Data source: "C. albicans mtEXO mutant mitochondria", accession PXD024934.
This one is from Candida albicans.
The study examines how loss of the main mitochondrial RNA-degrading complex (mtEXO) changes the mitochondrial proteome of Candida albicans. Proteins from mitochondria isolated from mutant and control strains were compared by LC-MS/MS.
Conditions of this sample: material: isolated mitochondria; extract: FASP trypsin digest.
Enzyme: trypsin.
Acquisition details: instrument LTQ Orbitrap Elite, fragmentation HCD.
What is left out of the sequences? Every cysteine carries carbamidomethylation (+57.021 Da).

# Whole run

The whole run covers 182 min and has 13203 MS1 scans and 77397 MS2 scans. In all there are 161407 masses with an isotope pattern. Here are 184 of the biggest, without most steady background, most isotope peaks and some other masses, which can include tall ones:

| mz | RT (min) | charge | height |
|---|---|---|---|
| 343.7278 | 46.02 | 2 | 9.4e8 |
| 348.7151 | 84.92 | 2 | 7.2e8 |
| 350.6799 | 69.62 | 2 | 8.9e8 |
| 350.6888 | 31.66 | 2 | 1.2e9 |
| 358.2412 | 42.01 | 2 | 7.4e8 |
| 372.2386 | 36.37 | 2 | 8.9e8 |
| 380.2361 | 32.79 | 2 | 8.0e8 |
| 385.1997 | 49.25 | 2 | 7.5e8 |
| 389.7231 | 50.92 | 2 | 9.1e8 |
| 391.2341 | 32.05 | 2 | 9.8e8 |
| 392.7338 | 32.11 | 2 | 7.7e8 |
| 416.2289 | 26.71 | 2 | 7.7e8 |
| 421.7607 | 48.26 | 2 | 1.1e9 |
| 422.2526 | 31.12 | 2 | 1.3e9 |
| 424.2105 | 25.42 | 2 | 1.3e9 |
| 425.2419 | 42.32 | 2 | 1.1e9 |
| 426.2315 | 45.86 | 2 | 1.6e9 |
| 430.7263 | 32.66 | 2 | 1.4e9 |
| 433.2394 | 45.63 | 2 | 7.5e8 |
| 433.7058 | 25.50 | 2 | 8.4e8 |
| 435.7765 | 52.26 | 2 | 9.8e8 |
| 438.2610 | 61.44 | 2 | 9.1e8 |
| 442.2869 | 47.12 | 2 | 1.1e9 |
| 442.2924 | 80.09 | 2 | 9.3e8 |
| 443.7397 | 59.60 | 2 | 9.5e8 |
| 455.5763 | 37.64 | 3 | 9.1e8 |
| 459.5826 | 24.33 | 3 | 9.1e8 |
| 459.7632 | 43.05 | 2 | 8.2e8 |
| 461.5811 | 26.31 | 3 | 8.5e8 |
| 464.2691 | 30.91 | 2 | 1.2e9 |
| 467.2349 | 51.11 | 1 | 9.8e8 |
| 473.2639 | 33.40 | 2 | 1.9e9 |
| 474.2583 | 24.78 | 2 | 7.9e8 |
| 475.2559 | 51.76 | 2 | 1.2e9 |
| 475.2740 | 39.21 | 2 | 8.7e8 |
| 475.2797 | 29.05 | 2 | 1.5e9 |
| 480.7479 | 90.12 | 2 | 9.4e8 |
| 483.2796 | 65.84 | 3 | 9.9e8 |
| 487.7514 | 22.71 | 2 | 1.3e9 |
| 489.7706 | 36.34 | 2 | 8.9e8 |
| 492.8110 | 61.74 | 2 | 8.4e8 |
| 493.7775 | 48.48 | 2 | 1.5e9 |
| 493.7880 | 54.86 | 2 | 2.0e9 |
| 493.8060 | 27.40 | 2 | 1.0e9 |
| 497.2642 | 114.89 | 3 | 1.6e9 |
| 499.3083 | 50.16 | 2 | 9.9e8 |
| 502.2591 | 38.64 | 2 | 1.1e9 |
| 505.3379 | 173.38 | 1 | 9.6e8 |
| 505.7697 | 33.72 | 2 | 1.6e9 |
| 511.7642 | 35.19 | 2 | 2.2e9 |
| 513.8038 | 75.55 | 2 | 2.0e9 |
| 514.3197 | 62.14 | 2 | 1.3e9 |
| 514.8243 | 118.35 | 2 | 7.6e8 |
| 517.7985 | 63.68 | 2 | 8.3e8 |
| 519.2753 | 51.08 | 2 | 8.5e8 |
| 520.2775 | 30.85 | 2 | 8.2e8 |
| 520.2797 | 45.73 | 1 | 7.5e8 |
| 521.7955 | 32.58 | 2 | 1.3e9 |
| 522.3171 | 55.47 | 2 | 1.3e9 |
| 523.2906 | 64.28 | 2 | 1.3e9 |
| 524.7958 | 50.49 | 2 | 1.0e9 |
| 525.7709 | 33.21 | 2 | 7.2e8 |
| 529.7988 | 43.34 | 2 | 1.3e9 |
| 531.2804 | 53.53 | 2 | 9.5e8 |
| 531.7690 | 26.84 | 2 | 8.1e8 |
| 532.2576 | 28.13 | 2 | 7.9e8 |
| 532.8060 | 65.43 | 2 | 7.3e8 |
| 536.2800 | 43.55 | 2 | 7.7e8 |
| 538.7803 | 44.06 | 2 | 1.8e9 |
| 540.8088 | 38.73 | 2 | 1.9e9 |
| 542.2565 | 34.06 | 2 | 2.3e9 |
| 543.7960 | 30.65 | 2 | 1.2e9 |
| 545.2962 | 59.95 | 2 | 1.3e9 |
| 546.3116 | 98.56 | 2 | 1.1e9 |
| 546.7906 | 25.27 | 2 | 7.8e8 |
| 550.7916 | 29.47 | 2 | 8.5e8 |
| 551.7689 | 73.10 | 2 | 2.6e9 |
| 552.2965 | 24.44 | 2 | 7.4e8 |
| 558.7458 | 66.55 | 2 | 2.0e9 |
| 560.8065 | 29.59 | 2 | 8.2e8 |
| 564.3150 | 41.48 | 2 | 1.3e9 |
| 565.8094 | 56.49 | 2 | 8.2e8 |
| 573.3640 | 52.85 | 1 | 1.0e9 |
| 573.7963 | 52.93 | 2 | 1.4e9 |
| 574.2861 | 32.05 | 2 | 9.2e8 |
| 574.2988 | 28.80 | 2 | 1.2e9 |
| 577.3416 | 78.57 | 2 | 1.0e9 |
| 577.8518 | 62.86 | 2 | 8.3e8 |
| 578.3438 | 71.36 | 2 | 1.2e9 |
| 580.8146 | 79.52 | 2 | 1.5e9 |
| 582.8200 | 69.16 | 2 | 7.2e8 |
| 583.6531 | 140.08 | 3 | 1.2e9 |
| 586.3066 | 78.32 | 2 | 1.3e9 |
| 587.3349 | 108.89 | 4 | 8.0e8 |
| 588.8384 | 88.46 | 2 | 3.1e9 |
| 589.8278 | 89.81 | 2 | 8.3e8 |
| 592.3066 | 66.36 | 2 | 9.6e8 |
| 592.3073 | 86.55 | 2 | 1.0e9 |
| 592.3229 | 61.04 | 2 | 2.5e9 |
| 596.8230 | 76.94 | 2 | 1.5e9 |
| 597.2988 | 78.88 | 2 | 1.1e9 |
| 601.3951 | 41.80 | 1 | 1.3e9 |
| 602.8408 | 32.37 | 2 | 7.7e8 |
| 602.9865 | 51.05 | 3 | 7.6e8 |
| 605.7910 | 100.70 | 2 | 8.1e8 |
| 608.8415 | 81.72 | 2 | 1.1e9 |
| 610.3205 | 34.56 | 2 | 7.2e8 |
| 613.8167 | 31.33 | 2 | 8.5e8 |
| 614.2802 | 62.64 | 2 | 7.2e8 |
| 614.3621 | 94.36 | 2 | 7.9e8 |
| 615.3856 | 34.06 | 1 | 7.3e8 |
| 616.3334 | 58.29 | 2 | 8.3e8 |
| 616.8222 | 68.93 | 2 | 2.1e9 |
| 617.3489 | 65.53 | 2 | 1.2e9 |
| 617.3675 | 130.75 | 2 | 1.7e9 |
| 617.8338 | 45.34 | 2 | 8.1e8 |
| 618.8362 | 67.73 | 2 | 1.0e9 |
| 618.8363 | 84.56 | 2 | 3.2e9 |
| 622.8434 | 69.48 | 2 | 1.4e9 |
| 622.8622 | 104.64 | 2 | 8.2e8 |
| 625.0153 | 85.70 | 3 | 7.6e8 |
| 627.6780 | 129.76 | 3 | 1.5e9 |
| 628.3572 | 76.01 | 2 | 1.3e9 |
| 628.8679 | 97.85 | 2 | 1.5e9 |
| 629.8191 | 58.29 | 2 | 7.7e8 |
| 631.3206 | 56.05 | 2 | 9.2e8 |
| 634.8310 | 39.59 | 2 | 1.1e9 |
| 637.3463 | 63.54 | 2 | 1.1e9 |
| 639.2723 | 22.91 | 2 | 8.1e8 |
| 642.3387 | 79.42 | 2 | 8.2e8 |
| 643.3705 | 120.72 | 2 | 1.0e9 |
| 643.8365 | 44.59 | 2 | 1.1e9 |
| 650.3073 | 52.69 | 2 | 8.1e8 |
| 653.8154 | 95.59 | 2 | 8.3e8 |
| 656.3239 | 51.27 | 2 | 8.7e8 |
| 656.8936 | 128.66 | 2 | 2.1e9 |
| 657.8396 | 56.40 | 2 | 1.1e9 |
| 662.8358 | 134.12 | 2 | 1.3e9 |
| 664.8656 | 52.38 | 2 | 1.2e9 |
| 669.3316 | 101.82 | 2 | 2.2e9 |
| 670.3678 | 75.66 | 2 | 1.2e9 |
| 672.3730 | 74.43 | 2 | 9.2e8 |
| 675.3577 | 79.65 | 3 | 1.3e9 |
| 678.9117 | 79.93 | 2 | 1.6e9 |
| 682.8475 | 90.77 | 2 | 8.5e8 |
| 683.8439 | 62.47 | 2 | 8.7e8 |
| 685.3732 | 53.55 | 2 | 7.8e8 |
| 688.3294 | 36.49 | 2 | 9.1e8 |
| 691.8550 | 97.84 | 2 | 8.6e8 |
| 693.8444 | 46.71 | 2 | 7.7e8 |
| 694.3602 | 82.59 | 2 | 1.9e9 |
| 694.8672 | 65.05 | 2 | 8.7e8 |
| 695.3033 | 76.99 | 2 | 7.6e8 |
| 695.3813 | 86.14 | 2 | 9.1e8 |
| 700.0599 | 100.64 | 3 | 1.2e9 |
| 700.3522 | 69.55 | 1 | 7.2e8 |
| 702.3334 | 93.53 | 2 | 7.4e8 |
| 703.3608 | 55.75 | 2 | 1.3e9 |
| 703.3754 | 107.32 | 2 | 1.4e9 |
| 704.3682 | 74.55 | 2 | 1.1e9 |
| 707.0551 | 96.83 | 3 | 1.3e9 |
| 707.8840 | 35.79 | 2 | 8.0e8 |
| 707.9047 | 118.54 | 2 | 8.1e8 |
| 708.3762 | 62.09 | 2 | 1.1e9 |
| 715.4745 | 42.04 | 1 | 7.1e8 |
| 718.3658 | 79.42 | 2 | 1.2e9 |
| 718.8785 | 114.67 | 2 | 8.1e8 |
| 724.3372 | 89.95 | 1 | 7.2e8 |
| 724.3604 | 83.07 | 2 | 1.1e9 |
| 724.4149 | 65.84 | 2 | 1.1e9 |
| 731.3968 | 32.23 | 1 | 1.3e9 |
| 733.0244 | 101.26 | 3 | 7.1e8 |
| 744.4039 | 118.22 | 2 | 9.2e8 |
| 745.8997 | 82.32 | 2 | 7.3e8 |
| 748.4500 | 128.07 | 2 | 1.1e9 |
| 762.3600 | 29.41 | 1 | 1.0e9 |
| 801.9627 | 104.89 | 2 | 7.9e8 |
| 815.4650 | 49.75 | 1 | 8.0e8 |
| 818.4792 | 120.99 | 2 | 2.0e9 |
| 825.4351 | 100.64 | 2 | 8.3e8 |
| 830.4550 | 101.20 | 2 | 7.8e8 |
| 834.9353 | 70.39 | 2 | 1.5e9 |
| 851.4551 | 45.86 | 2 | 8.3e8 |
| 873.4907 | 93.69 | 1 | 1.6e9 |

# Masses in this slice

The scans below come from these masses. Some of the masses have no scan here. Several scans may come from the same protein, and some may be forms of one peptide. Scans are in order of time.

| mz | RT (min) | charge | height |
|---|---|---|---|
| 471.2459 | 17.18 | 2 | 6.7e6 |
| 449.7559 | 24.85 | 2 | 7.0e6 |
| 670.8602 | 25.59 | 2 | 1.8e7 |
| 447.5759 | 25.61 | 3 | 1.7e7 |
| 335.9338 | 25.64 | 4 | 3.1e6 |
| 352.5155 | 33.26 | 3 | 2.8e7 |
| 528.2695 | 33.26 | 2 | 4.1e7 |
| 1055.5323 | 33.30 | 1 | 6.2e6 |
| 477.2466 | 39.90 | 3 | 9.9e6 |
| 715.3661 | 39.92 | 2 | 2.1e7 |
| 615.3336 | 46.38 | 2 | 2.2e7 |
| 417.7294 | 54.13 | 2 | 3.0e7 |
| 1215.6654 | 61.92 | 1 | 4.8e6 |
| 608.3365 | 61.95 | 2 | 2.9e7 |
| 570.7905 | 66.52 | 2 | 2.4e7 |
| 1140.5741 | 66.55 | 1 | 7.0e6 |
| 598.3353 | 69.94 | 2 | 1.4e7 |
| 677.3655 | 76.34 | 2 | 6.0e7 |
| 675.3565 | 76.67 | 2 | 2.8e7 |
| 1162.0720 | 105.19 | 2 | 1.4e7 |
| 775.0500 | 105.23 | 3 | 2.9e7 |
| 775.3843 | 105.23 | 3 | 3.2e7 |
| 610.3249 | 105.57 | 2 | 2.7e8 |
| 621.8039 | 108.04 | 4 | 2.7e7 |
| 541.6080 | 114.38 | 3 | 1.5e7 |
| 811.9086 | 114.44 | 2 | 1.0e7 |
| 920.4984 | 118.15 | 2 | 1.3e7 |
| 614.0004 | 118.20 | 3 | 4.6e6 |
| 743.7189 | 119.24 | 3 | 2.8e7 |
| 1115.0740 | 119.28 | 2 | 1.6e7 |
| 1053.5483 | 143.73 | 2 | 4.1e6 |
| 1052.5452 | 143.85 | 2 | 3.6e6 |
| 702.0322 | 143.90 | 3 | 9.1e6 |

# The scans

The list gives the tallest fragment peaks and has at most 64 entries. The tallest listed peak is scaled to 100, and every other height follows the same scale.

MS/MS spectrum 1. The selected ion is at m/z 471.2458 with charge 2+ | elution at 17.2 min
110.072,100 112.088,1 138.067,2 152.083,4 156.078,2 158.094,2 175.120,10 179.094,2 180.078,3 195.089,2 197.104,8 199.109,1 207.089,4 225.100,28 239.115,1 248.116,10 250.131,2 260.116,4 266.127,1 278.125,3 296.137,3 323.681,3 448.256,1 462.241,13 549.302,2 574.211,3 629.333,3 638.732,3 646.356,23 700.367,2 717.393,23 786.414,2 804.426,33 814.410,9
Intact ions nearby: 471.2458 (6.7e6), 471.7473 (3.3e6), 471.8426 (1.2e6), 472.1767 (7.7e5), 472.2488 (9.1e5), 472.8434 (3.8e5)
Putative peptide: HSAPTSSVR
Chance of being right: 0.99
Source protein: Coatomer subunit alpha (CAALFM_C301720CA, A0A1D8PJB0)
Matched peaks: 110.07 immonium H; 804.43 y8; 225.10 b2; 646.36 y6; 717.39 y7; 462.24 precursor-H2O 2+; 175.12 y1; 197.10 a2; 207.09 b2-H2O; 296.14 b3; 278.13 b3-H2O; 629.33 y6-NH3; 323.68 y6 2+; 158.09 y1-NH3; 786.41 y8-H2O; 549.30 y5; 700.37 y7-NH3; 448.26 y4; 112.09 immonium R-NH3; 199.11 internal PT

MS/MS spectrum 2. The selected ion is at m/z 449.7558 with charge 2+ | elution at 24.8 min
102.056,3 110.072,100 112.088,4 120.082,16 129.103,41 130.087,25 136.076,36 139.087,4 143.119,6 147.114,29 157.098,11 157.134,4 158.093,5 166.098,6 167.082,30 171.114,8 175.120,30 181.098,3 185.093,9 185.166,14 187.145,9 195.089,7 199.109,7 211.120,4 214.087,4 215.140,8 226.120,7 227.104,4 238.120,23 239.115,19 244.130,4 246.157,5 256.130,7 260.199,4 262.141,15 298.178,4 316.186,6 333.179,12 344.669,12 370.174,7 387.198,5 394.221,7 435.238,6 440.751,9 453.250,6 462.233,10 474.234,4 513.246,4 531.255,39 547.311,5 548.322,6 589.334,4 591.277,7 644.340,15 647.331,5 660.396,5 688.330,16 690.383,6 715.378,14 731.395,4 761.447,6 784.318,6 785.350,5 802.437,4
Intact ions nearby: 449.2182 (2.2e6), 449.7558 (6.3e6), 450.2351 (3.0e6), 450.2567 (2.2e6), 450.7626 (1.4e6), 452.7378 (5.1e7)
Putative peptide: HTITIADK
Chance of being right: 0.99
Source protein: Coatomer subunit alpha (CAALFM_C301720CA, A0A1D8PJB0)
Matched peaks: 110.07 immonium H; 129.10 y1-H2O; 147.11 y1; 130.09 y1-NH3; 239.12 b2; 262.14 y2; 333.18 y3; 440.75 precursor-H2O 2+; 548.32 b5-H2O; 435.24 b4-H2O; 761.45 y7; 453.25 b4; 316.19 internal TIT; 660.40 y6; 547.31 y5; 298.18 internal TIT-H2O; 244.13 y2-H2O; 211.12 a2

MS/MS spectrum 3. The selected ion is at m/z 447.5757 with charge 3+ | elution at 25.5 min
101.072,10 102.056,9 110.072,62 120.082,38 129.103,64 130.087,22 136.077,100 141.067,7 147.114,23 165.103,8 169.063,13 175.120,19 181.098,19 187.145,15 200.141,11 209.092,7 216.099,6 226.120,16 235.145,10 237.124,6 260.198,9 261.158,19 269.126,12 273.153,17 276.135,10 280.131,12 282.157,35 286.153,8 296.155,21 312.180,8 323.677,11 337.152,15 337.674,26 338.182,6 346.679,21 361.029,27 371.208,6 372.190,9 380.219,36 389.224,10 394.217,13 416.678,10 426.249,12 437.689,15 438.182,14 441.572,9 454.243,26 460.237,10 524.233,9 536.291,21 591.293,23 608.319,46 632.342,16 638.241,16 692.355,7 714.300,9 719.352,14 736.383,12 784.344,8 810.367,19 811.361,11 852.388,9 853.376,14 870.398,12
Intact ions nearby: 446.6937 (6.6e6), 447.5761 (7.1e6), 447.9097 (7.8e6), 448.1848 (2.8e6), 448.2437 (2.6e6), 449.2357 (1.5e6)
Putative peptide: ERPAHTIFQNK
Chance of being right: 0.99
Source protein: Coatomer subunit alpha (CAALFM_C301720CA, A0A1D8PJB0)
Matched peaks: 129.10 y1-H2O; 110.07 immonium H; 120.08 immonium F; 337.67 b6-H2O 2+; 454.24 b4; 147.11 y1; 130.09 y1-NH3; 536.29 y4; 346.68 b6 2+; 296.16 b5 2+; 261.16 y2; 632.34 y5-NH3; 394.22 b7-H2O 2+; 426.25 a4; 269.13 b2-NH3; 389.22 internal IFQ; 101.07 immonium Q; 441.57 precursor-H2O 3+; 102.06 a1; 372.19 y3-NH3; 286.15 b2; 692.36 b6; 371.21 y3-H2O

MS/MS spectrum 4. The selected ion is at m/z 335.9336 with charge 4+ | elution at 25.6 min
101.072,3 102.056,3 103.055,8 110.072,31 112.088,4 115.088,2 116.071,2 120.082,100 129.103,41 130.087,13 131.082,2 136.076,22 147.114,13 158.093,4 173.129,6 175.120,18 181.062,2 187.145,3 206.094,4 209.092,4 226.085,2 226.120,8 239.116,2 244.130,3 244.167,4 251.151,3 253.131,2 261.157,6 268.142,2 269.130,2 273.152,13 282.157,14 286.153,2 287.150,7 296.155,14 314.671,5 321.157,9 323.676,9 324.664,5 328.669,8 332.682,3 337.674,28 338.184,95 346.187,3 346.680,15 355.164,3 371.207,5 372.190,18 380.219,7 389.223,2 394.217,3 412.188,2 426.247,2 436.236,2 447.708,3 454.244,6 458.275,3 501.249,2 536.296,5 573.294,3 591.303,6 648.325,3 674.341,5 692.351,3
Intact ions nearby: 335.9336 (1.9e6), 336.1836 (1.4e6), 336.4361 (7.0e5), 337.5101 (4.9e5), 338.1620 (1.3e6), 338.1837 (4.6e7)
Same neutral mass as scan 3, at another charge and at about the same time. Shared peaks include scan 3's b2, b4, b5 2+, b6, b6 2+, y1 and y2.
Putative peptide: ERPAHTIFQNK
Chance of being right: 0.99
Source protein: Coatomer subunit alpha (CAALFM_C301720CA, A0A1D8PJB0)
Matched peaks: 120.08 immonium F; 129.10 y1-H2O; 110.07 immonium H; 337.67 b6-H2O 2+; 372.19 y3-NH3; 346.68 b6 2+; 296.16 b5 2+; 147.11 y1; 130.09 y1-NH3; 287.15 b5-H2O 2+; 454.24 b4; 591.30 b5; 261.16 y2; 371.21 y3-H2O; 674.34 b6-H2O; 112.09 immonium R-NH3; 244.13 y2-NH3; 102.06 a1; 101.07 immonium Q; 573.29 b5-H2O; 692.35 b6; 394.22 b7-H2O 2+; 436.24 b4-H2O; 131.08 y2 2+; 239.12 internal HT; 286.15 b2; 389.22 internal IFQ; 268.14 b2-H2O; 426.25 a4

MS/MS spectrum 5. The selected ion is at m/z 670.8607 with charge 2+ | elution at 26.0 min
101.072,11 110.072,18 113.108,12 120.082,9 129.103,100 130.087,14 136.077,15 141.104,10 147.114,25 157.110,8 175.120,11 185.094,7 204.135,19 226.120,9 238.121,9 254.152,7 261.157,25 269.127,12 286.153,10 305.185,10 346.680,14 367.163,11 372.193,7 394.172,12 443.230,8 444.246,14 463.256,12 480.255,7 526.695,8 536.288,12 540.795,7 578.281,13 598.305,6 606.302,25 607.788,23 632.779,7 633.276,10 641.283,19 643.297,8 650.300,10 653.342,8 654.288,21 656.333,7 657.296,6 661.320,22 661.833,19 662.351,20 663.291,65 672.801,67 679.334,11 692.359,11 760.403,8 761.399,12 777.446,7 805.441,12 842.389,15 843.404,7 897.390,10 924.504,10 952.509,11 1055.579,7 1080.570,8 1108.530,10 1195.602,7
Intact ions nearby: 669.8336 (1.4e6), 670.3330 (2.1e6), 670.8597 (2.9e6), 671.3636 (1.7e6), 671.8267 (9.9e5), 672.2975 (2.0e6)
The same neutral mass as scan 4, in a different charge state and at about the same time. Recurring here: scan 4's b2, b6, b6 2+, y1 and y2.
Putative peptide: ERPAHTIFQNK
Chance of being right: 0.98
Source protein: Coatomer subunit alpha (CAALFM_C301720CA, A0A1D8PJB0)
Matched peaks: 129.10 y1-H2O; 261.16 y2; 147.11 y1; 662.35 precursor-NH3 2+; 110.07 immonium H; 130.09 y1-NH3; 444.25 y7 2+; 346.68 b6 2+; 805.44 b7; 536.29 y4; 269.13 b2-NH3; 101.07 immonium Q; 692.36 b6; 952.51 b8; 286.15 b2; 120.08 immonium F; 1080.57 b9; 540.80 b9 2+; 372.19 y3-NH3; 777.45 a7; 1055.58 y9

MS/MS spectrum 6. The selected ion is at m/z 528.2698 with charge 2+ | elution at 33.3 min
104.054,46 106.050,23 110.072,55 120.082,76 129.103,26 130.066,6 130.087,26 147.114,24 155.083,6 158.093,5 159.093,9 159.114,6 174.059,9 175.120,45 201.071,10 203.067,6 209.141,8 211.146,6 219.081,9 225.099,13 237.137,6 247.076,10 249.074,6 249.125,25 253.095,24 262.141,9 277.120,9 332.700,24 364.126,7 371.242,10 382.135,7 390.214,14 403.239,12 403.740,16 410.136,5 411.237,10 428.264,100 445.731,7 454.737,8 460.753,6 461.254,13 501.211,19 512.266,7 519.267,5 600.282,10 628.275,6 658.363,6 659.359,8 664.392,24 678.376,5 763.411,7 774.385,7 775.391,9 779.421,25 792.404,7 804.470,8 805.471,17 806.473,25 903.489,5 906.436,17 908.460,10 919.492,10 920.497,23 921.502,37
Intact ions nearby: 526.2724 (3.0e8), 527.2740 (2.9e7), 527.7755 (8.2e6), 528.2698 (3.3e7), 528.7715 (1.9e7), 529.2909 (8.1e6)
Putative peptide: FEDHVGPVR
Chance of being right: 0.99
Source protein: Coatomer subunit alpha (CAALFM_C301720CA, A0A1D8PJB0)
Matched peaks: 428.26 y4; 120.08 immonium F; 110.07 immonium H; 175.12 y1; 249.13 a2; 779.42 y7; 332.70 y6 2+; 664.39 y6; 253.10 internal DH; 390.21 y7 2+; 225.10 internal DH-CO; 411.24 y4-NH3; 908.46 y8; 371.24 y3; 600.28 a5; 277.12 b2; 454.74 y8 2+; 209.14 internal HV-CO; 364.13 internal EDH-H2O; 445.73 y8-H2O 2+; 382.14 internal EDH; 628.28 b5; 155.08 internal GP; 237.14 internal HV; 158.09 y1-NH3; 519.27 precursor-H2O 2+

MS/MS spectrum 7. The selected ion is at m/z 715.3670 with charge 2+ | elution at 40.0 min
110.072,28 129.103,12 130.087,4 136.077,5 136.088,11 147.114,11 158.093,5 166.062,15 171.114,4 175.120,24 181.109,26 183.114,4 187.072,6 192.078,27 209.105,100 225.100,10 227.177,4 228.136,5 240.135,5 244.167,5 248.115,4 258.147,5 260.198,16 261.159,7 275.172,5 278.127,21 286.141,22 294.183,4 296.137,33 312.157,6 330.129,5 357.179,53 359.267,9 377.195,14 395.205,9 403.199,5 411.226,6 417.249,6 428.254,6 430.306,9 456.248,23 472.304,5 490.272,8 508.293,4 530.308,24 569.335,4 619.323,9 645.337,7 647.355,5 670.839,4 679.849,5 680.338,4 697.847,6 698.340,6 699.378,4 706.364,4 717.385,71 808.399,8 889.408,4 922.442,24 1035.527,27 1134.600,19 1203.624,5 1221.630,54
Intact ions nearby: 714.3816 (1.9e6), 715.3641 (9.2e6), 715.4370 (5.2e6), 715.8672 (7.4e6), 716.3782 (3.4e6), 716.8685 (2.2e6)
Putative peptide: AHSVINYDVQQR
Chance of being right: 0.99
Source protein: Coatomer subunit alpha (CAALFM_C301720CA, A0A1D8PJB0)
Matched peaks: 209.11 b2; 1221.63 y10; 296.14 b3; 110.07 immonium H; 1035.53 y8; 181.11 a2; 922.44 y7; 175.12 y1; 530.31 y4; 278.13 b3-H2O; 1134.60 y9; 377.20 b4-H2O; 225.10 internal HS; 395.21 b4; 808.40 y6; 490.27 internal VINY; 645.34 y5; 1203.62 y10-H2O; 136.08 immonium Y; 679.85 y11 2+; 228.14 internal IN; 158.09 y1-NH3; 670.84 y11-H2O 2+; 508.29 b5; 706.36 precursor-H2O 2+

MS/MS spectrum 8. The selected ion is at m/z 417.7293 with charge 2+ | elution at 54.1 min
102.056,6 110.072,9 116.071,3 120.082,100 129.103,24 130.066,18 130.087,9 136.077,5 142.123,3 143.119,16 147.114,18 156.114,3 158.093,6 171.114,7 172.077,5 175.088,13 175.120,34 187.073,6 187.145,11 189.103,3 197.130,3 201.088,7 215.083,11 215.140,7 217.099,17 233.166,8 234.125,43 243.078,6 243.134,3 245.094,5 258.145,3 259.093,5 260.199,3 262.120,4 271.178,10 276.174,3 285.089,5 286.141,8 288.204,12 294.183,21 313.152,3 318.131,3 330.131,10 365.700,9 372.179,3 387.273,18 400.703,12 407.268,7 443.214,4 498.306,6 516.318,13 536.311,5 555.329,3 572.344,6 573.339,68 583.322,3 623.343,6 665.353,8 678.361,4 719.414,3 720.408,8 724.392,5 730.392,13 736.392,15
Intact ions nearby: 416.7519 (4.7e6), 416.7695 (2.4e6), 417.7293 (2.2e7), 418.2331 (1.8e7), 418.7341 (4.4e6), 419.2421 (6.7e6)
Putative peptide: NFGEVLR
Chance of being right: 0.99
Source protein: Coatomer subunit alpha (CAALFM_C301720CA, A0A1D8PJB0)
Matched peaks: 120.08 immonium F; 573.34 y5; 234.13 a2; 175.12 y1; 387.27 y3; 516.32 y4; 288.20 y2; 271.18 y2-NH3; 720.41 y6; 286.14 internal GEV; 158.09 y1-NH3; 102.06 immonium E; 498.31 y4-H2O; 187.07 internal GE; 245.09 b2-NH3; 262.12 b2; 555.33 y5-H2O
Probably mixed in: VAEELFK (2+, m/z 418.23): 147.11 y1; 171.11 b2; 294.18 y2; 407.27 y3; 536.31 y4; 665.35 y5; 736.39 y6

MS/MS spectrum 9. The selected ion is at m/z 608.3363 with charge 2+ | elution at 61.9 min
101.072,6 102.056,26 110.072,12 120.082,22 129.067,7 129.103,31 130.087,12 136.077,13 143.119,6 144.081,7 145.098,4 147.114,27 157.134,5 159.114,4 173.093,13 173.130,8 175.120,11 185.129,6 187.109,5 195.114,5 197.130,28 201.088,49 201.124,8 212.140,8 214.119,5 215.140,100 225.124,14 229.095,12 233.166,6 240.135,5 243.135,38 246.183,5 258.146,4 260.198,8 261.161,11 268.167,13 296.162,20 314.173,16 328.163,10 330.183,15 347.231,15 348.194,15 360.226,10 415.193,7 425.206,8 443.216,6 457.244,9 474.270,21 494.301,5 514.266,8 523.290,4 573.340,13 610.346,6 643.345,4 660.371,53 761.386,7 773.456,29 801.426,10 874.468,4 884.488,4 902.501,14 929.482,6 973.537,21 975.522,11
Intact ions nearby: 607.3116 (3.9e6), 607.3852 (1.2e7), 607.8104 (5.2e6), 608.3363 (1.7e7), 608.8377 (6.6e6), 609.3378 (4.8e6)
Putative peptide: ELAEISVNNVK
Chance of being right: 0.99
Source protein: Coatomer subunit alpha (CAALFM_C301720CA, A0A1D8PJB0)
Matched peaks: 215.14 a2; 660.37 y6; 201.09 internal AE; 243.14 b2; 129.10 y1-H2O; 773.46 y7; 147.11 y1; 102.06 a1; 973.54 y9; 474.27 y4; 296.16 b3-H2O; 314.17 b3; 902.50 y8; 225.12 b2-H2O; 573.34 y5; 173.09 internal AE-CO; 229.10 internal NN; 130.09 y1-NH3; 360.23 y3; 328.16 internal VNN; 457.24 y4-NH3; 201.12 internal IS; 173.13 internal IS-CO; 425.21 b4-H2O; 415.19 internal SVNN; 443.22 b4; 185.13 internal LA; 246.18 y2; 187.11 internal SV; 157.13 internal LA-CO; 214.12 internal VN; 643.35 y6-NH3; 884.49 y8-H2O; 159.11 internal SV-CO

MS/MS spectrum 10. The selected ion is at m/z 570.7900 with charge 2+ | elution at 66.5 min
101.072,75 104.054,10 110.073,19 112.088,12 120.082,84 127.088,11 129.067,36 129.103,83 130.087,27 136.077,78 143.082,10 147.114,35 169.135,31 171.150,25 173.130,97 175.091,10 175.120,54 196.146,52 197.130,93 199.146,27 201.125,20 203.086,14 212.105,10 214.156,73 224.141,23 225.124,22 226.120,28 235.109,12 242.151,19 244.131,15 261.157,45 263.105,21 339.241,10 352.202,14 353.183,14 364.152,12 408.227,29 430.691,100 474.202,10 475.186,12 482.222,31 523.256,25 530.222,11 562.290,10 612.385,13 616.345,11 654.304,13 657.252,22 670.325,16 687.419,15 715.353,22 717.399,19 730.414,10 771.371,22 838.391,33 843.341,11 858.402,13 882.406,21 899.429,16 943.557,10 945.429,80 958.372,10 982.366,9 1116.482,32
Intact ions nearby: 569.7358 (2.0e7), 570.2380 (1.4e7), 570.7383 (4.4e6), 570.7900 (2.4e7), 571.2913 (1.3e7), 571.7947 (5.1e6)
Putative peptide: QIQTFDFNK
Chance of being right: 0.99
Source protein: a variant or close relative of Coatomer subunit alpha (CAALFM_C301720CA, A0A1D8PJB0)
Matched peaks: 120.08 immonium F; 129.10 y1-H2O; 101.07 a1; 214.16 a2; 261.16 y2; 147.11 y1; 408.23 y3; 130.09 y1-NH3; 523.26 y4; 224.14 b2-H2O; 771.37 y6; 225.12 b2-NH3; 882.41 y7-NH3; 242.15 b2; 670.33 y5; 899.43 y7; 244.13 y2-NH3; 352.20 b3-H2O; 353.18 b3-NH3; 364.15 internal TFD

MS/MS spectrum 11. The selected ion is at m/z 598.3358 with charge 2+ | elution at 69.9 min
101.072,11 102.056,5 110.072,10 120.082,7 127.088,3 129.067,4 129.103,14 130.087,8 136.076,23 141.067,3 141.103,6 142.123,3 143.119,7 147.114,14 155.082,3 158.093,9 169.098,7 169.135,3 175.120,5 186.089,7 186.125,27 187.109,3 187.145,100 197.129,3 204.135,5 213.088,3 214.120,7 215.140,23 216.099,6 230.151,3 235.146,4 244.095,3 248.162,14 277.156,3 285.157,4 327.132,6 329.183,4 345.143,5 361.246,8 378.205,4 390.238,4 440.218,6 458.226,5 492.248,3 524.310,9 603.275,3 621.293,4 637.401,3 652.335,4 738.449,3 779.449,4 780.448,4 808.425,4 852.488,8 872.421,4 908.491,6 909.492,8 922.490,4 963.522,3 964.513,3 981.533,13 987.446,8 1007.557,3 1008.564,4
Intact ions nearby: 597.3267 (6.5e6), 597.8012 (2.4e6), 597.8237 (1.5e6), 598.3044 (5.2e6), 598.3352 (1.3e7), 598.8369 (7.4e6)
Putative peptide: TLENTLYITK
Chance of being right: 0.99
Source protein: Coatomer subunit alpha (CAALFM_C301720CA, A0A1D8PJB0)
Matched peaks: 187.15 a2; 136.08 immonium Y; 215.14 b2; 129.10 y1-H2O; 248.16 y2; 147.11 y1; 981.53 y8; 524.31 y4; 130.09 y1-NH3; 852.49 y7; 361.25 y3; 216.10 internal NT; 327.13 internal ENT-H2O; 440.22 b4-H2O; 458.23 b4; 345.14 internal ENT; 102.06 immonium E; 390.24 internal LYI; 329.18 internal NTL; 378.21 internal TLY; 492.25 internal NTLY; 244.10 internal EN; 277.16 internal LY; 963.52 y8-H2O; 197.13 b2-H2O; 738.45 y6; 964.51 y8-NH3; 637.40 y5; 230.15 y2-H2O

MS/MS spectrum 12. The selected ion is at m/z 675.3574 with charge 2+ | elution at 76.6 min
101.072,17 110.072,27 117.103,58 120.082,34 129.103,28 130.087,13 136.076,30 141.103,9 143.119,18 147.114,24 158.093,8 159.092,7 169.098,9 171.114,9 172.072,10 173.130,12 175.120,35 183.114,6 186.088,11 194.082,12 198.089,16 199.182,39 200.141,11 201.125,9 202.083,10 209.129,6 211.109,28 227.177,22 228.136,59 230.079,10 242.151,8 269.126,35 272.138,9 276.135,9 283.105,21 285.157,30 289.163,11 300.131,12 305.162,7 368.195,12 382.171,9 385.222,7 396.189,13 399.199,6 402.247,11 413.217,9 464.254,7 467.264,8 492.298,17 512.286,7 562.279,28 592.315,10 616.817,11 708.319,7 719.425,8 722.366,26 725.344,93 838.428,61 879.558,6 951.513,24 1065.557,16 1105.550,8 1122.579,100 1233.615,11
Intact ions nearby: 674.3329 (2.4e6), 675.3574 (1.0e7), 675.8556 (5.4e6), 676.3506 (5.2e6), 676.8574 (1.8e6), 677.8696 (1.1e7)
Putative peptide: VQGNLIYCLNR
Chance of being right: 0.99
Source protein: Coatomer subunit alpha (CAALFM_C301720CA, A0A1D8PJB0)
Matched peaks: 1122.58 y9; 725.34 y5; 838.43 y6; 228.14 b2; 199.18 internal LI-CO; 175.12 y1; 136.08 immonium Y; 285.16 b3; 211.11 b2-NH3; 562.28 y4; 951.51 y7; 227.18 internal LI; 101.07 immonium Q; 1065.56 y8; 300.13 internal QGN; 289.16 y2; 200.14 a2; 402.25 y3; 186.09 internal QG; 1233.62 y10-NH3; 172.07 internal GN; 272.14 y2-NH3; 382.17 b4-NH3; 413.22 internal QGNL; 1105.55 y9-NH3; 158.09 y1-NH3; 385.22 y3-NH3; 512.29 b5; 708.32 y5-NH3; 399.20 b4

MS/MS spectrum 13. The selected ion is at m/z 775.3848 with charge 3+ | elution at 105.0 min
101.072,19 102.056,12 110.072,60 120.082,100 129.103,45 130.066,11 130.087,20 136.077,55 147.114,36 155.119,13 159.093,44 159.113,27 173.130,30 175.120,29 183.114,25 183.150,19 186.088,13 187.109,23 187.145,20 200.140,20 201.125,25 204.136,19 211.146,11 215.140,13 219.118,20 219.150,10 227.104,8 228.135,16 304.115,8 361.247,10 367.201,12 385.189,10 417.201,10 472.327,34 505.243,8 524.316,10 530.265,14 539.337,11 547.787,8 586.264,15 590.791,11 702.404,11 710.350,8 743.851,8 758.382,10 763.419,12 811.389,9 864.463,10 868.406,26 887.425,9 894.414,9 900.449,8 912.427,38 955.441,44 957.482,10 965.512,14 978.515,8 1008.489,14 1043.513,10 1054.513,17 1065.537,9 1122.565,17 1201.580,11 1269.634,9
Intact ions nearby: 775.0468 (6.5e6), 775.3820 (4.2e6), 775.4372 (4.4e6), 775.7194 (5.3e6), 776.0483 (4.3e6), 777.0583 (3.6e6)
Putative peptide: SVDFHPTQPLFVSGGDDYTIK isolated at M+1
Chance of being right: 0.99
Source protein: Coatomer subunit alpha (CAALFM_C301720CA, A0A1D8PJB0)
Matched peaks: 120.08 immonium F; 110.07 immonium H; 136.08 immonium Y; 129.10 y1-H2O; 955.44 y9; 912.43 b8; 147.11 y1; 159.11 a2; 868.41 y8; 187.11 b2; 187.15 internal TI-CO; 130.09 y1-NH3; 183.15 internal PL-CO; 101.07 immonium Q; 1122.57 b10; 1054.51 y10; 586.26 b5; 215.14 internal TI; 1201.58 y11; 211.15 internal PL; 524.32 y4; 361.25 y3; 894.41 b8-H2O; 811.39 y7; 1269.63 b11; 505.24 b9 2+

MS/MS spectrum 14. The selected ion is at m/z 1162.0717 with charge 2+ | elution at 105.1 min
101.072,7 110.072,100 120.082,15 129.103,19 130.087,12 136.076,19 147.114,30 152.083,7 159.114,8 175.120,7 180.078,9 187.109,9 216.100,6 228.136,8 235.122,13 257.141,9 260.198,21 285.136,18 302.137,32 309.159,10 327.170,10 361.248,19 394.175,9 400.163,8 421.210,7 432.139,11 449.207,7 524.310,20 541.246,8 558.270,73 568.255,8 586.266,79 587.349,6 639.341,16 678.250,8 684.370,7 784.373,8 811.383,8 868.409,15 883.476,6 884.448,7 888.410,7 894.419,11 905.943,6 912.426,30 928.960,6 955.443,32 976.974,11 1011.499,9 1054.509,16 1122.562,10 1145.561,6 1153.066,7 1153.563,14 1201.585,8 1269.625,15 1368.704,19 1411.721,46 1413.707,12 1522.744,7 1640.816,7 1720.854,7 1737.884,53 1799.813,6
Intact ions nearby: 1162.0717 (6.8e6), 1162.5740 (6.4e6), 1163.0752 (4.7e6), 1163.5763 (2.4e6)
Putative peptide: SVDFHPTQPLFVSGGDDYTIK
Chance of being right: 0.99
Source protein: Coatomer subunit alpha (CAALFM_C301720CA, A0A1D8PJB0)
Matched peaks: 110.07 immonium H; 586.27 b5; 558.27 a5; 1737.88 y16; 1411.72 y13; 955.44 y9; 302.14 b3; 147.11 y1; 912.43 b8; 260.20 y2; 524.31 y4; 1368.70 b12; 361.25 y3; 136.08 immonium Y; 129.10 y1-H2O; 285.14 internal FH; 1054.51 y10; 639.34 y5; 1269.63 b11; 120.08 immonium F; 868.41 y8; 1153.56 precursor-NH3 2+; 235.12 internal HP; 130.09 y1-NH3; 894.42 b8-H2O; 327.17 internal PTQ; 309.16 internal PTQ-H2O; 1122.56 b10; 257.14 internal FH-CO; 1011.50 y18 2+; 187.11 b2; 1201.59 y11; 400.16 internal DFH; 811.38 y7; 568.26 b5-H2O; 159.11 a2; 784.37 b7; 101.07 immonium Q; 1720.85 y16-NH3; 1522.74 y14-NH3; 421.21 a4; 449.21 b4; 1153.07 precursor-H2O 2+; 1640.82 y15; 1799.81 b17; 928.96 y17-H2O 2+

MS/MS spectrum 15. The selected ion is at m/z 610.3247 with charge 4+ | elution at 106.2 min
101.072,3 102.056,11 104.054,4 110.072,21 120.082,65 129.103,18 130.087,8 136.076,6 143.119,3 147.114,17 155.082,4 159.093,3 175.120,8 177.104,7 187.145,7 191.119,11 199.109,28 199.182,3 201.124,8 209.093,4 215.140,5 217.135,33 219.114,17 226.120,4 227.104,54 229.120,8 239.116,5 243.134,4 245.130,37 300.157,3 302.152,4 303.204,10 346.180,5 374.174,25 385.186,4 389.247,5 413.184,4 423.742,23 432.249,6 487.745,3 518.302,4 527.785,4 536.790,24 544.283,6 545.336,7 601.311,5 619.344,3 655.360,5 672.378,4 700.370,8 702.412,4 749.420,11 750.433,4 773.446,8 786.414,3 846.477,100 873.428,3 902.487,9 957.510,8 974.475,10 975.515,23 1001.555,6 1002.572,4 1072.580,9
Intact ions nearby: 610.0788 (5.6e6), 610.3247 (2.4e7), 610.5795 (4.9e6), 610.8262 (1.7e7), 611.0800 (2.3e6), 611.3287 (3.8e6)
Putative peptide: HTITIADKDLELITSMHETIR isolated at M+1
Chance of being right: 0.75
Source protein: Coatomer subunit alpha (CAALFM_C301720CA, A0A1D8PJB0), if the peptide is right
Matched peaks: 110.07 immonium H; 102.06 immonium E; 974.48 y8; 175.12 y1; 544.28 y9 2+; 239.12 b2; 655.36 y5; 389.25 y3; 385.19 y6-NH3 2+; 104.05 immonium M; 518.30 y4; 873.43 y7; 487.75 y8 2+

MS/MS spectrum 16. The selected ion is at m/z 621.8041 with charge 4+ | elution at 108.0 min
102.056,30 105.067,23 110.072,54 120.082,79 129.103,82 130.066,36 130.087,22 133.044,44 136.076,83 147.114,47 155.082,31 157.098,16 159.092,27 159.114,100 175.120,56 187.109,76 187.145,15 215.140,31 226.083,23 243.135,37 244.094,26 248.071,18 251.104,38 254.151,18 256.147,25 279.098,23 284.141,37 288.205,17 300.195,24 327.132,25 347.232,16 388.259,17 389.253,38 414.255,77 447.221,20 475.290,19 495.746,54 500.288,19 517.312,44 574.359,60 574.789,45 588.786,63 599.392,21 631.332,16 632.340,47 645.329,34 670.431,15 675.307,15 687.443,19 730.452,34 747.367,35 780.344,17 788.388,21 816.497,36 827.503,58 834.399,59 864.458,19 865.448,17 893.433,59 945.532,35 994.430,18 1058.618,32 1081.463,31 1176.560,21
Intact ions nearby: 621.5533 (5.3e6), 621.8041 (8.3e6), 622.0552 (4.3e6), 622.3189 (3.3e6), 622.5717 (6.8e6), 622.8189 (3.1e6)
Putative peptide: GVSFHHDLPWIISCSDDQTIR isolated at M+1
Chance of being right: 0.99
Source protein: Coatomer subunit alpha (CAALFM_C301720CA, A0A1D8PJB0)
Matched peaks: 129.10 a2; 120.08 immonium F; 588.79 b10 2+; 893.43 b8; 834.40 y7; 175.12 y1; 110.07 immonium H; 495.75 b9 2+; 632.34 y5; 517.31 y4; 133.04 immonium C(cam); 389.25 y3; 747.37 y6; 645.33 b11 2+; 1081.46 y9; 159.09 immonium W; 1176.56 b10; 447.22 b8 2+; 500.29 y4-NH3; 994.43 y8; 780.34 b7; 288.21 y2; 157.10 b2

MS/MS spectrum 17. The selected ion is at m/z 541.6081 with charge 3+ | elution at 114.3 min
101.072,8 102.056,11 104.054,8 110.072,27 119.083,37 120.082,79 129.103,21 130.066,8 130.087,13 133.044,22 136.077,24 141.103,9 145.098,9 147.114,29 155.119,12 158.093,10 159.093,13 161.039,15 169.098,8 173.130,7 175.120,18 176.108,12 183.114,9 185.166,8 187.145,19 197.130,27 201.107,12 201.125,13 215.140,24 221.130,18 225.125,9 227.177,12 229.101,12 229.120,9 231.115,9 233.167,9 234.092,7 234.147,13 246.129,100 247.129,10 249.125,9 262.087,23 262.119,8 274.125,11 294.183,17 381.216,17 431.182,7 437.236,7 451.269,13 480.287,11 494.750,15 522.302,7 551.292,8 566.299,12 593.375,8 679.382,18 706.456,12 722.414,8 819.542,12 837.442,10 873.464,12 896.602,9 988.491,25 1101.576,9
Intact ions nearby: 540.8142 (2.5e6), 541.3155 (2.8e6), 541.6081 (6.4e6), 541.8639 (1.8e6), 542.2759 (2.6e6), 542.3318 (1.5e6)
Putative peptide: CIFTLN[+0.9840]GHLDYIR
Chance of being right: 0.99
Source protein: Coatomer subunit alpha (CAALFM_C301720CA, A0A1D8PJB0)
Matched peaks: 246.13 a2; 120.08 immonium F; 110.07 immonium H; 197.13 internal TL-H2O; 988.49 y8; 215.14 internal TL; 136.08 immonium Y; 133.04 a1; 187.15 internal TL-CO; 175.12 y1; 679.38 y5; 221.13 internal FT-CO; 494.75 y8 2+; 201.13 internal LN[+0.9840]-CO; 451.27 y3; 873.46 y7; 566.30 y4; 274.13 b2; 158.09 y1-NH3; 229.12 internal LN[+0.9840]; 249.13 internal FT; 1101.58 y9; 231.12 internal FT-H2O; 551.29 y9 2+; 437.24 y7 2+

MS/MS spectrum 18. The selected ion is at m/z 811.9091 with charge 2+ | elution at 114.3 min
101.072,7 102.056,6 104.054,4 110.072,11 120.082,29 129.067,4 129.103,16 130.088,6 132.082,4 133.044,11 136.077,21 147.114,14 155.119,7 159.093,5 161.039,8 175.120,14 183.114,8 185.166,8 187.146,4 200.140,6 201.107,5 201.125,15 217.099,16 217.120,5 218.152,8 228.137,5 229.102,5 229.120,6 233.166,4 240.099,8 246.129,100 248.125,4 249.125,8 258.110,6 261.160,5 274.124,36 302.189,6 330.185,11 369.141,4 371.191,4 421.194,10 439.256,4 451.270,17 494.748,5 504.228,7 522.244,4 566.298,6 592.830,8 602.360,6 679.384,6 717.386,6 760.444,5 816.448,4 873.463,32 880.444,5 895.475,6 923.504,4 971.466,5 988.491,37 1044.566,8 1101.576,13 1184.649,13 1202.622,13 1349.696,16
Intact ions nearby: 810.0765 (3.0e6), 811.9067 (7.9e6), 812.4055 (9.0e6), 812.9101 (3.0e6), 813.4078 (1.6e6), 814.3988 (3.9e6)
The same neutral mass as scan 17, at another charge and at about the same time. The peaks in common include scan 17's y1, y3, y4, y5, y7, y8, y8 2+ and y9.
Putative peptide: CIFTLN[+0.9840]GHLDYIR
Chance of being right: 0.99
Source protein: Coatomer subunit alpha (CAALFM_C301720CA, A0A1D8PJB0)
Matched peaks: 246.13 a2; 988.49 y8; 274.12 b2; 873.46 y7; 120.08 immonium F; 136.08 immonium Y; 451.27 y3; 1349.70 y11; 201.13 internal LN[+0.9840]-CO; 175.12 y1; 1202.62 y10; 1101.58 y9; 110.07 immonium H; 133.04 a1; 421.19 b3; 249.13 internal FT; 504.23 b4-H2O; 229.12 internal LN[+0.9840]; 566.30 y4; 679.38 y5; 494.75 y8 2+; 971.47 y8-NH3; 261.16 internal IF; 816.45 y6; 522.24 b4; 233.17 internal IF-CO

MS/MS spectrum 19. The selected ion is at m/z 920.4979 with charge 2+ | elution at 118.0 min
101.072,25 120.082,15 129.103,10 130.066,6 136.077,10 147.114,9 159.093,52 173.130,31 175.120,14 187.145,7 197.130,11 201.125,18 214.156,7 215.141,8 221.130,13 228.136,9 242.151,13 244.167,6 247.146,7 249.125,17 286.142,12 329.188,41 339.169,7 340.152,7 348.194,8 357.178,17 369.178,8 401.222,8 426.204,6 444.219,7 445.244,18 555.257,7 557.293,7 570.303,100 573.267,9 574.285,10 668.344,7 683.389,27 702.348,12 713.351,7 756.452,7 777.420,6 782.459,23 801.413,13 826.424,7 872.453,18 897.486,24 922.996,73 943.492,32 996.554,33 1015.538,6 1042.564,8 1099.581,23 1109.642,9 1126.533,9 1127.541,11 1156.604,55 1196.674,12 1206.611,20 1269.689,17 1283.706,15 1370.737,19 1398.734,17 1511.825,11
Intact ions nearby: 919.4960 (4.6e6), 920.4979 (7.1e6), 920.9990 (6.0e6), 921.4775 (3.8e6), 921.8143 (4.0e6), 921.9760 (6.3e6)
Putative peptide: TVQLDSSIVDVLPGSPGR
Chance of being right: 0.99
Source protein: Coatomer subunit alpha (CAALFM_C301720CA, A0A1D8PJB0)
Matched peaks: 570.30 y6; 329.19 b3; 996.55 y10; 173.13 a2; 683.39 y7; 101.07 immonium Q; 897.49 y9; 782.46 y8; 201.13 b2; 1398.73 y14; 357.18 internal QLD; 1283.71 y13; 175.12 y1; 1196.67 y12; 1109.64 y11; 557.29 b5; 713.35 b7-H2O; 339.17 internal PGSP
Probably mixed in: GDLWTLGGVAAVQESGGPK (2+, m/z 921.47): 147.11 y1; 244.17 y2; 286.14 b3; 445.24 y5; 573.27 b5; 574.29 y6; 702.35 y7; 801.41 y8; 872.45 y9; 943.49 y10; 1042.56 y11; 1099.58 y12; 1156.60 y13; 1269.69 y14; 1370.74 y15

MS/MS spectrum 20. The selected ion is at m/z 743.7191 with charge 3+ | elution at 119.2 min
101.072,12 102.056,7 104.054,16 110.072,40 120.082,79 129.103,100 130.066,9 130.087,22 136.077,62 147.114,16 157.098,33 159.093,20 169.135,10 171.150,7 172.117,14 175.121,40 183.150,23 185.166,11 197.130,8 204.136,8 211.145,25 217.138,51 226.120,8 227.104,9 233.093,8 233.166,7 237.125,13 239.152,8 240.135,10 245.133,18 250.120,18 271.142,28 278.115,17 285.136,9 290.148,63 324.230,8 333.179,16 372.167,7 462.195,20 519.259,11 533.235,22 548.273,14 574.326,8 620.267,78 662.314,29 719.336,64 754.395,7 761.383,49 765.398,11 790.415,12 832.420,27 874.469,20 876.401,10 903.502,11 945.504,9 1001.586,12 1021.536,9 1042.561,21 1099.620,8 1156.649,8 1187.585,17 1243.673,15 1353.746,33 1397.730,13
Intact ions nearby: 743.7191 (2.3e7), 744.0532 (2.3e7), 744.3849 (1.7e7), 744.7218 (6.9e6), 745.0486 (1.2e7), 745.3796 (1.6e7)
Putative peptide: GVNYASFHPTLPLIVSAGDDR
Chance of being right: 0.99
Source protein: Coatomer subunit alpha (CAALFM_C301720CA, A0A1D8PJB0)
Matched peaks: 129.10 a2; 120.08 immonium F; 620.27 y6; 719.34 y7; 290.15 y2; 136.08 immonium Y; 110.07 immonium H; 175.12 y1; 1353.75 y13; 157.10 b2; 271.14 b3; 832.42 y8; 211.15 internal LP; 183.15 internal LP-CO; 533.24 y5; 1042.56 y10; 462.20 y4; 250.12 internal NY-CO; 1187.59 b11; 278.12 internal NY; 1397.73 b13; 876.40 b8; 945.50 y9; 285.14 internal FH; 324.23 internal LPL; 372.17 internal SFH

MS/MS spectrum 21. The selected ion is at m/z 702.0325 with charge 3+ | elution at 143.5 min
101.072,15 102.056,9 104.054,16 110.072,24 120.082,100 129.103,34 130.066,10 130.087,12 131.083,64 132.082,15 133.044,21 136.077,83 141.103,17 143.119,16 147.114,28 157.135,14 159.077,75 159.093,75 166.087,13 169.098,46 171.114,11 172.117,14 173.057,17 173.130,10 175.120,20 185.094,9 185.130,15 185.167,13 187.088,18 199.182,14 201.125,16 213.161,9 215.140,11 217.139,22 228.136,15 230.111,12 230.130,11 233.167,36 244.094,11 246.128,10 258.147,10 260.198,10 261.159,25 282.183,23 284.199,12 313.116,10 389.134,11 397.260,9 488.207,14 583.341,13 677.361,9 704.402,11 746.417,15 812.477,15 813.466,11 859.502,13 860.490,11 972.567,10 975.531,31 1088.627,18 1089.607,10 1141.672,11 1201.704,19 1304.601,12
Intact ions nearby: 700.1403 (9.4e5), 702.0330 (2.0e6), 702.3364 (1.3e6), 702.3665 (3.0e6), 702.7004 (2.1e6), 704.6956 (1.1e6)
Putative peptide: SAAWDDTGVLLYSTLNHIK
Chance of being right: 0.99
Source protein: Coatomer subunit alpha (CAALFM_C301720CA, A0A1D8PJB0)
Matched peaks: 136.08 immonium Y; 159.09 immonium W; 159.08 b2; 131.08 a2; 129.10 y1-H2O; 975.53 y8; 147.11 y1; 110.07 immonium H; 1201.70 y10; 1088.63 y9; 812.48 y7; 130.09 y1-NH3; 230.11 b3; 389.13 internal DDTG; 260.20 y2; 258.15 internal TGV; 397.26 y3

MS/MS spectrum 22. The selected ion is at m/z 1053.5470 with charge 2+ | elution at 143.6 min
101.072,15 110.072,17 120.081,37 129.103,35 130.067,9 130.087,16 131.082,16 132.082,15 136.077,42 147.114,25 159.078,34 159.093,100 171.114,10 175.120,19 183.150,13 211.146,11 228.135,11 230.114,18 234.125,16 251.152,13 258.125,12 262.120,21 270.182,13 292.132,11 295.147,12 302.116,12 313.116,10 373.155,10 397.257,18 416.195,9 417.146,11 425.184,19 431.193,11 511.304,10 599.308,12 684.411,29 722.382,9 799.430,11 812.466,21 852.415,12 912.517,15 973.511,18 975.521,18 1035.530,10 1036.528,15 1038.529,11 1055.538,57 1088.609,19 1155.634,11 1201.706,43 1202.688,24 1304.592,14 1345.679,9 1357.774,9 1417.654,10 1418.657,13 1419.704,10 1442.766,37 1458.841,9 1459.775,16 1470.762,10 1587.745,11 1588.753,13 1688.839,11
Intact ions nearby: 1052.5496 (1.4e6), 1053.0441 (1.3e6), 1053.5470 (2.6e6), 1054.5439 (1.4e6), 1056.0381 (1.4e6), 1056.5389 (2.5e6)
Putative peptide: SAAWDDTGVLLYSTLNHIK isolated at M+2
Chance of being right: 0.99
Source protein: Coatomer subunit alpha (CAALFM_C301720CA, A0A1D8PJB0)
Matched peaks: 159.09 immonium W; 1201.71 y10; 136.08 immonium Y; 129.10 y1-H2O; 159.08 b2; 147.11 y1; 812.47 y7; 1088.61 y9; 397.26 y3; 975.52 y8; 973.51 y17 2+; 230.11 b3; 110.07 immonium H; 131.08 a2; 130.09 y1-NH3; 270.18 internal GVL; 417.15 internal WDD; 373.16 internal AWD; 511.30 y4; 416.20 b4; 1458.84 y13; 1357.77 y12

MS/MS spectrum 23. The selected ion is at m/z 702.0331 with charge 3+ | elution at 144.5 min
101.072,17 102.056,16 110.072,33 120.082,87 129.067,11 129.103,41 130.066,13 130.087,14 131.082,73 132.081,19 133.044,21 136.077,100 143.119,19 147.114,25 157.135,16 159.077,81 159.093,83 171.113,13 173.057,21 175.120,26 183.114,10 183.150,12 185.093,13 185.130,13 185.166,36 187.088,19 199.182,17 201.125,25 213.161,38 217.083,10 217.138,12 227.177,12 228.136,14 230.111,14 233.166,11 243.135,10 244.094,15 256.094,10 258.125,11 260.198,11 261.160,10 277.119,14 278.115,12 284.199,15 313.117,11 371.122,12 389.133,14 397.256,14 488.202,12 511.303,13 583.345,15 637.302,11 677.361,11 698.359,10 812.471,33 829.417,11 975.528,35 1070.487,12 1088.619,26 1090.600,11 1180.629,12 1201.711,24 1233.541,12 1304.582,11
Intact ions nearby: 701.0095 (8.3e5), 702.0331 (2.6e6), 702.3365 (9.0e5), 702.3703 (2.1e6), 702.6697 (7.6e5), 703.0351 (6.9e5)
The same precursor as scan 21. Recurring here: scan 21's b3, y1, y2, y3, y7, y8, y9 and y10.
Putative peptide: SAAWDDTGVLLYSTLNHIK
Chance of being right: 0.99
Source protein: Coatomer subunit alpha (CAALFM_C301720CA, A0A1D8PJB0)
Matched peaks: 136.08 immonium Y; 159.09 immonium W; 159.08 b2; 131.08 a2; 129.10 y1-H2O; 213.16 internal VL; 185.17 internal VL-CO; 975.53 y8; 812.47 y7; 110.07 immonium H; 1088.62 y9; 147.11 y1; 1201.71 y10; 199.18 internal LL-CO; 230.11 b3; 228.14 internal LN; 389.13 internal DDTG; 397.26 y3; 130.09 y1-NH3; 511.30 y4; 227.18 internal LL; 258.13 internal AW; 260.20 y2; 217.08 internal DT

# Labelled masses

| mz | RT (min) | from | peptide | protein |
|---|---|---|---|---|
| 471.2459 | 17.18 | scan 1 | HSAPTSSVR | Coatomer subunit alpha (A0A1D8PJB0) |
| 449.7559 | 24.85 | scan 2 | HTITIADK | Coatomer subunit alpha (A0A1D8PJB0) |
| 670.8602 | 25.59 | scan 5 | ERPAHTIFQNK | Coatomer subunit alpha (A0A1D8PJB0) |
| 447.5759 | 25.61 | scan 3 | ERPAHTIFQNK | Coatomer subunit alpha (A0A1D8PJB0) |
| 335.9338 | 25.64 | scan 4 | ERPAHTIFQNK | Coatomer subunit alpha (A0A1D8PJB0) |
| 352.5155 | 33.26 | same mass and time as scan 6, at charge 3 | FEDHVGPVR | Coatomer subunit alpha (A0A1D8PJB0) |
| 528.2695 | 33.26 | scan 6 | FEDHVGPVR | Coatomer subunit alpha (A0A1D8PJB0) |
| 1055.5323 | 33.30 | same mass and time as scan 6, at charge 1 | FEDHVGPVR | Coatomer subunit alpha (A0A1D8PJB0) |
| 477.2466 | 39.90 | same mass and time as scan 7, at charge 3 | AHSVINYDVQQR | Coatomer subunit alpha (A0A1D8PJB0) |
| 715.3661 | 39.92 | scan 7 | AHSVINYDVQQR | Coatomer subunit alpha (A0A1D8PJB0) |
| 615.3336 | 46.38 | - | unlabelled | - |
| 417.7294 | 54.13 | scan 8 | NFGEVLR | Coatomer subunit alpha (A0A1D8PJB0) |
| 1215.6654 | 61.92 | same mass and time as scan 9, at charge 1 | ELAEISVNNVK | Coatomer subunit alpha (A0A1D8PJB0) |
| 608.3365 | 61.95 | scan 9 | ELAEISVNNVK | Coatomer subunit alpha (A0A1D8PJB0) |
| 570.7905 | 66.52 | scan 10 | QIQTFDFNK | a variant or close relative of Coatomer subunit alpha (A0A1D8PJB0) |
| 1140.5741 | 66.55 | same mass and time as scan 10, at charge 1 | QIQTFDFNK | a variant or close relative of Coatomer subunit alpha (A0A1D8PJB0) |
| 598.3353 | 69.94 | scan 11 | TLENTLYITK | Coatomer subunit alpha (A0A1D8PJB0) |
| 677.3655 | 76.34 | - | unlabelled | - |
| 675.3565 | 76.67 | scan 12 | VQGNLIYCLNR | Coatomer subunit alpha (A0A1D8PJB0) |
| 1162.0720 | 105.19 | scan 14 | SVDFHPTQPLFVSGGDDYTIK | Coatomer subunit alpha (A0A1D8PJB0) |
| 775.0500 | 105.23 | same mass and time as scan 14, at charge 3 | SVDFHPTQPLFVSGGDDYTIK | Coatomer subunit alpha (A0A1D8PJB0) |
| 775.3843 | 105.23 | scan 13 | SVDFHPTQPLFVSGGDDYTIK isolated at M+1 | Coatomer subunit alpha (A0A1D8PJB0) |
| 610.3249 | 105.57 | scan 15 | HTITIADKDLELITSMHETIR isolated at M+1 (uncertain) | Coatomer subunit alpha (A0A1D8PJB0), if the peptide is right |
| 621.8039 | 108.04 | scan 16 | GVSFHHDLPWIISCSDDQTIR isolated at M+1 | Coatomer subunit alpha (A0A1D8PJB0) |
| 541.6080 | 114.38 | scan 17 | CIFTLN[+0.9840]GHLDYIR | Coatomer subunit alpha (A0A1D8PJB0) |
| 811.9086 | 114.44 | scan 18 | CIFTLN[+0.9840]GHLDYIR | Coatomer subunit alpha (A0A1D8PJB0) |
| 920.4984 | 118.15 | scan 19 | TVQLDSSIVDVLPGSPGR | Coatomer subunit alpha (A0A1D8PJB0) |
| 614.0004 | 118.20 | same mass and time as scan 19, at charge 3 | TVQLDSSIVDVLPGSPGR | Coatomer subunit alpha (A0A1D8PJB0) |
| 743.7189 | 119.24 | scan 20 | GVNYASFHPTLPLIVSAGDDR | Coatomer subunit alpha (A0A1D8PJB0) |
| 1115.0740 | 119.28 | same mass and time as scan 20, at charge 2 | GVNYASFHPTLPLIVSAGDDR | Coatomer subunit alpha (A0A1D8PJB0) |
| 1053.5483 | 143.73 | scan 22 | SAAWDDTGVLLYSTLNHIK isolated at M+2 | Coatomer subunit alpha (A0A1D8PJB0) |
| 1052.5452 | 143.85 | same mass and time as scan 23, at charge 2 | SAAWDDTGVLLYSTLNHIK | Coatomer subunit alpha (A0A1D8PJB0) |
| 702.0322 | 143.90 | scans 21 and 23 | SAAWDDTGVLLYSTLNHIK | Coatomer subunit alpha (A0A1D8PJB0) |

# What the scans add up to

- Scans 1, 2, 3, 4, 5, 6, 7, 8, 9, 10, 11, 12, 13, 14, 16, 17, 18, 19, 20, 21, 22 and 23: 16 peptides of Coatomer subunit alpha (CAALFM_C301720CA, A0A1D8PJB0) or of its close relatives. Scan 15 may belong here too.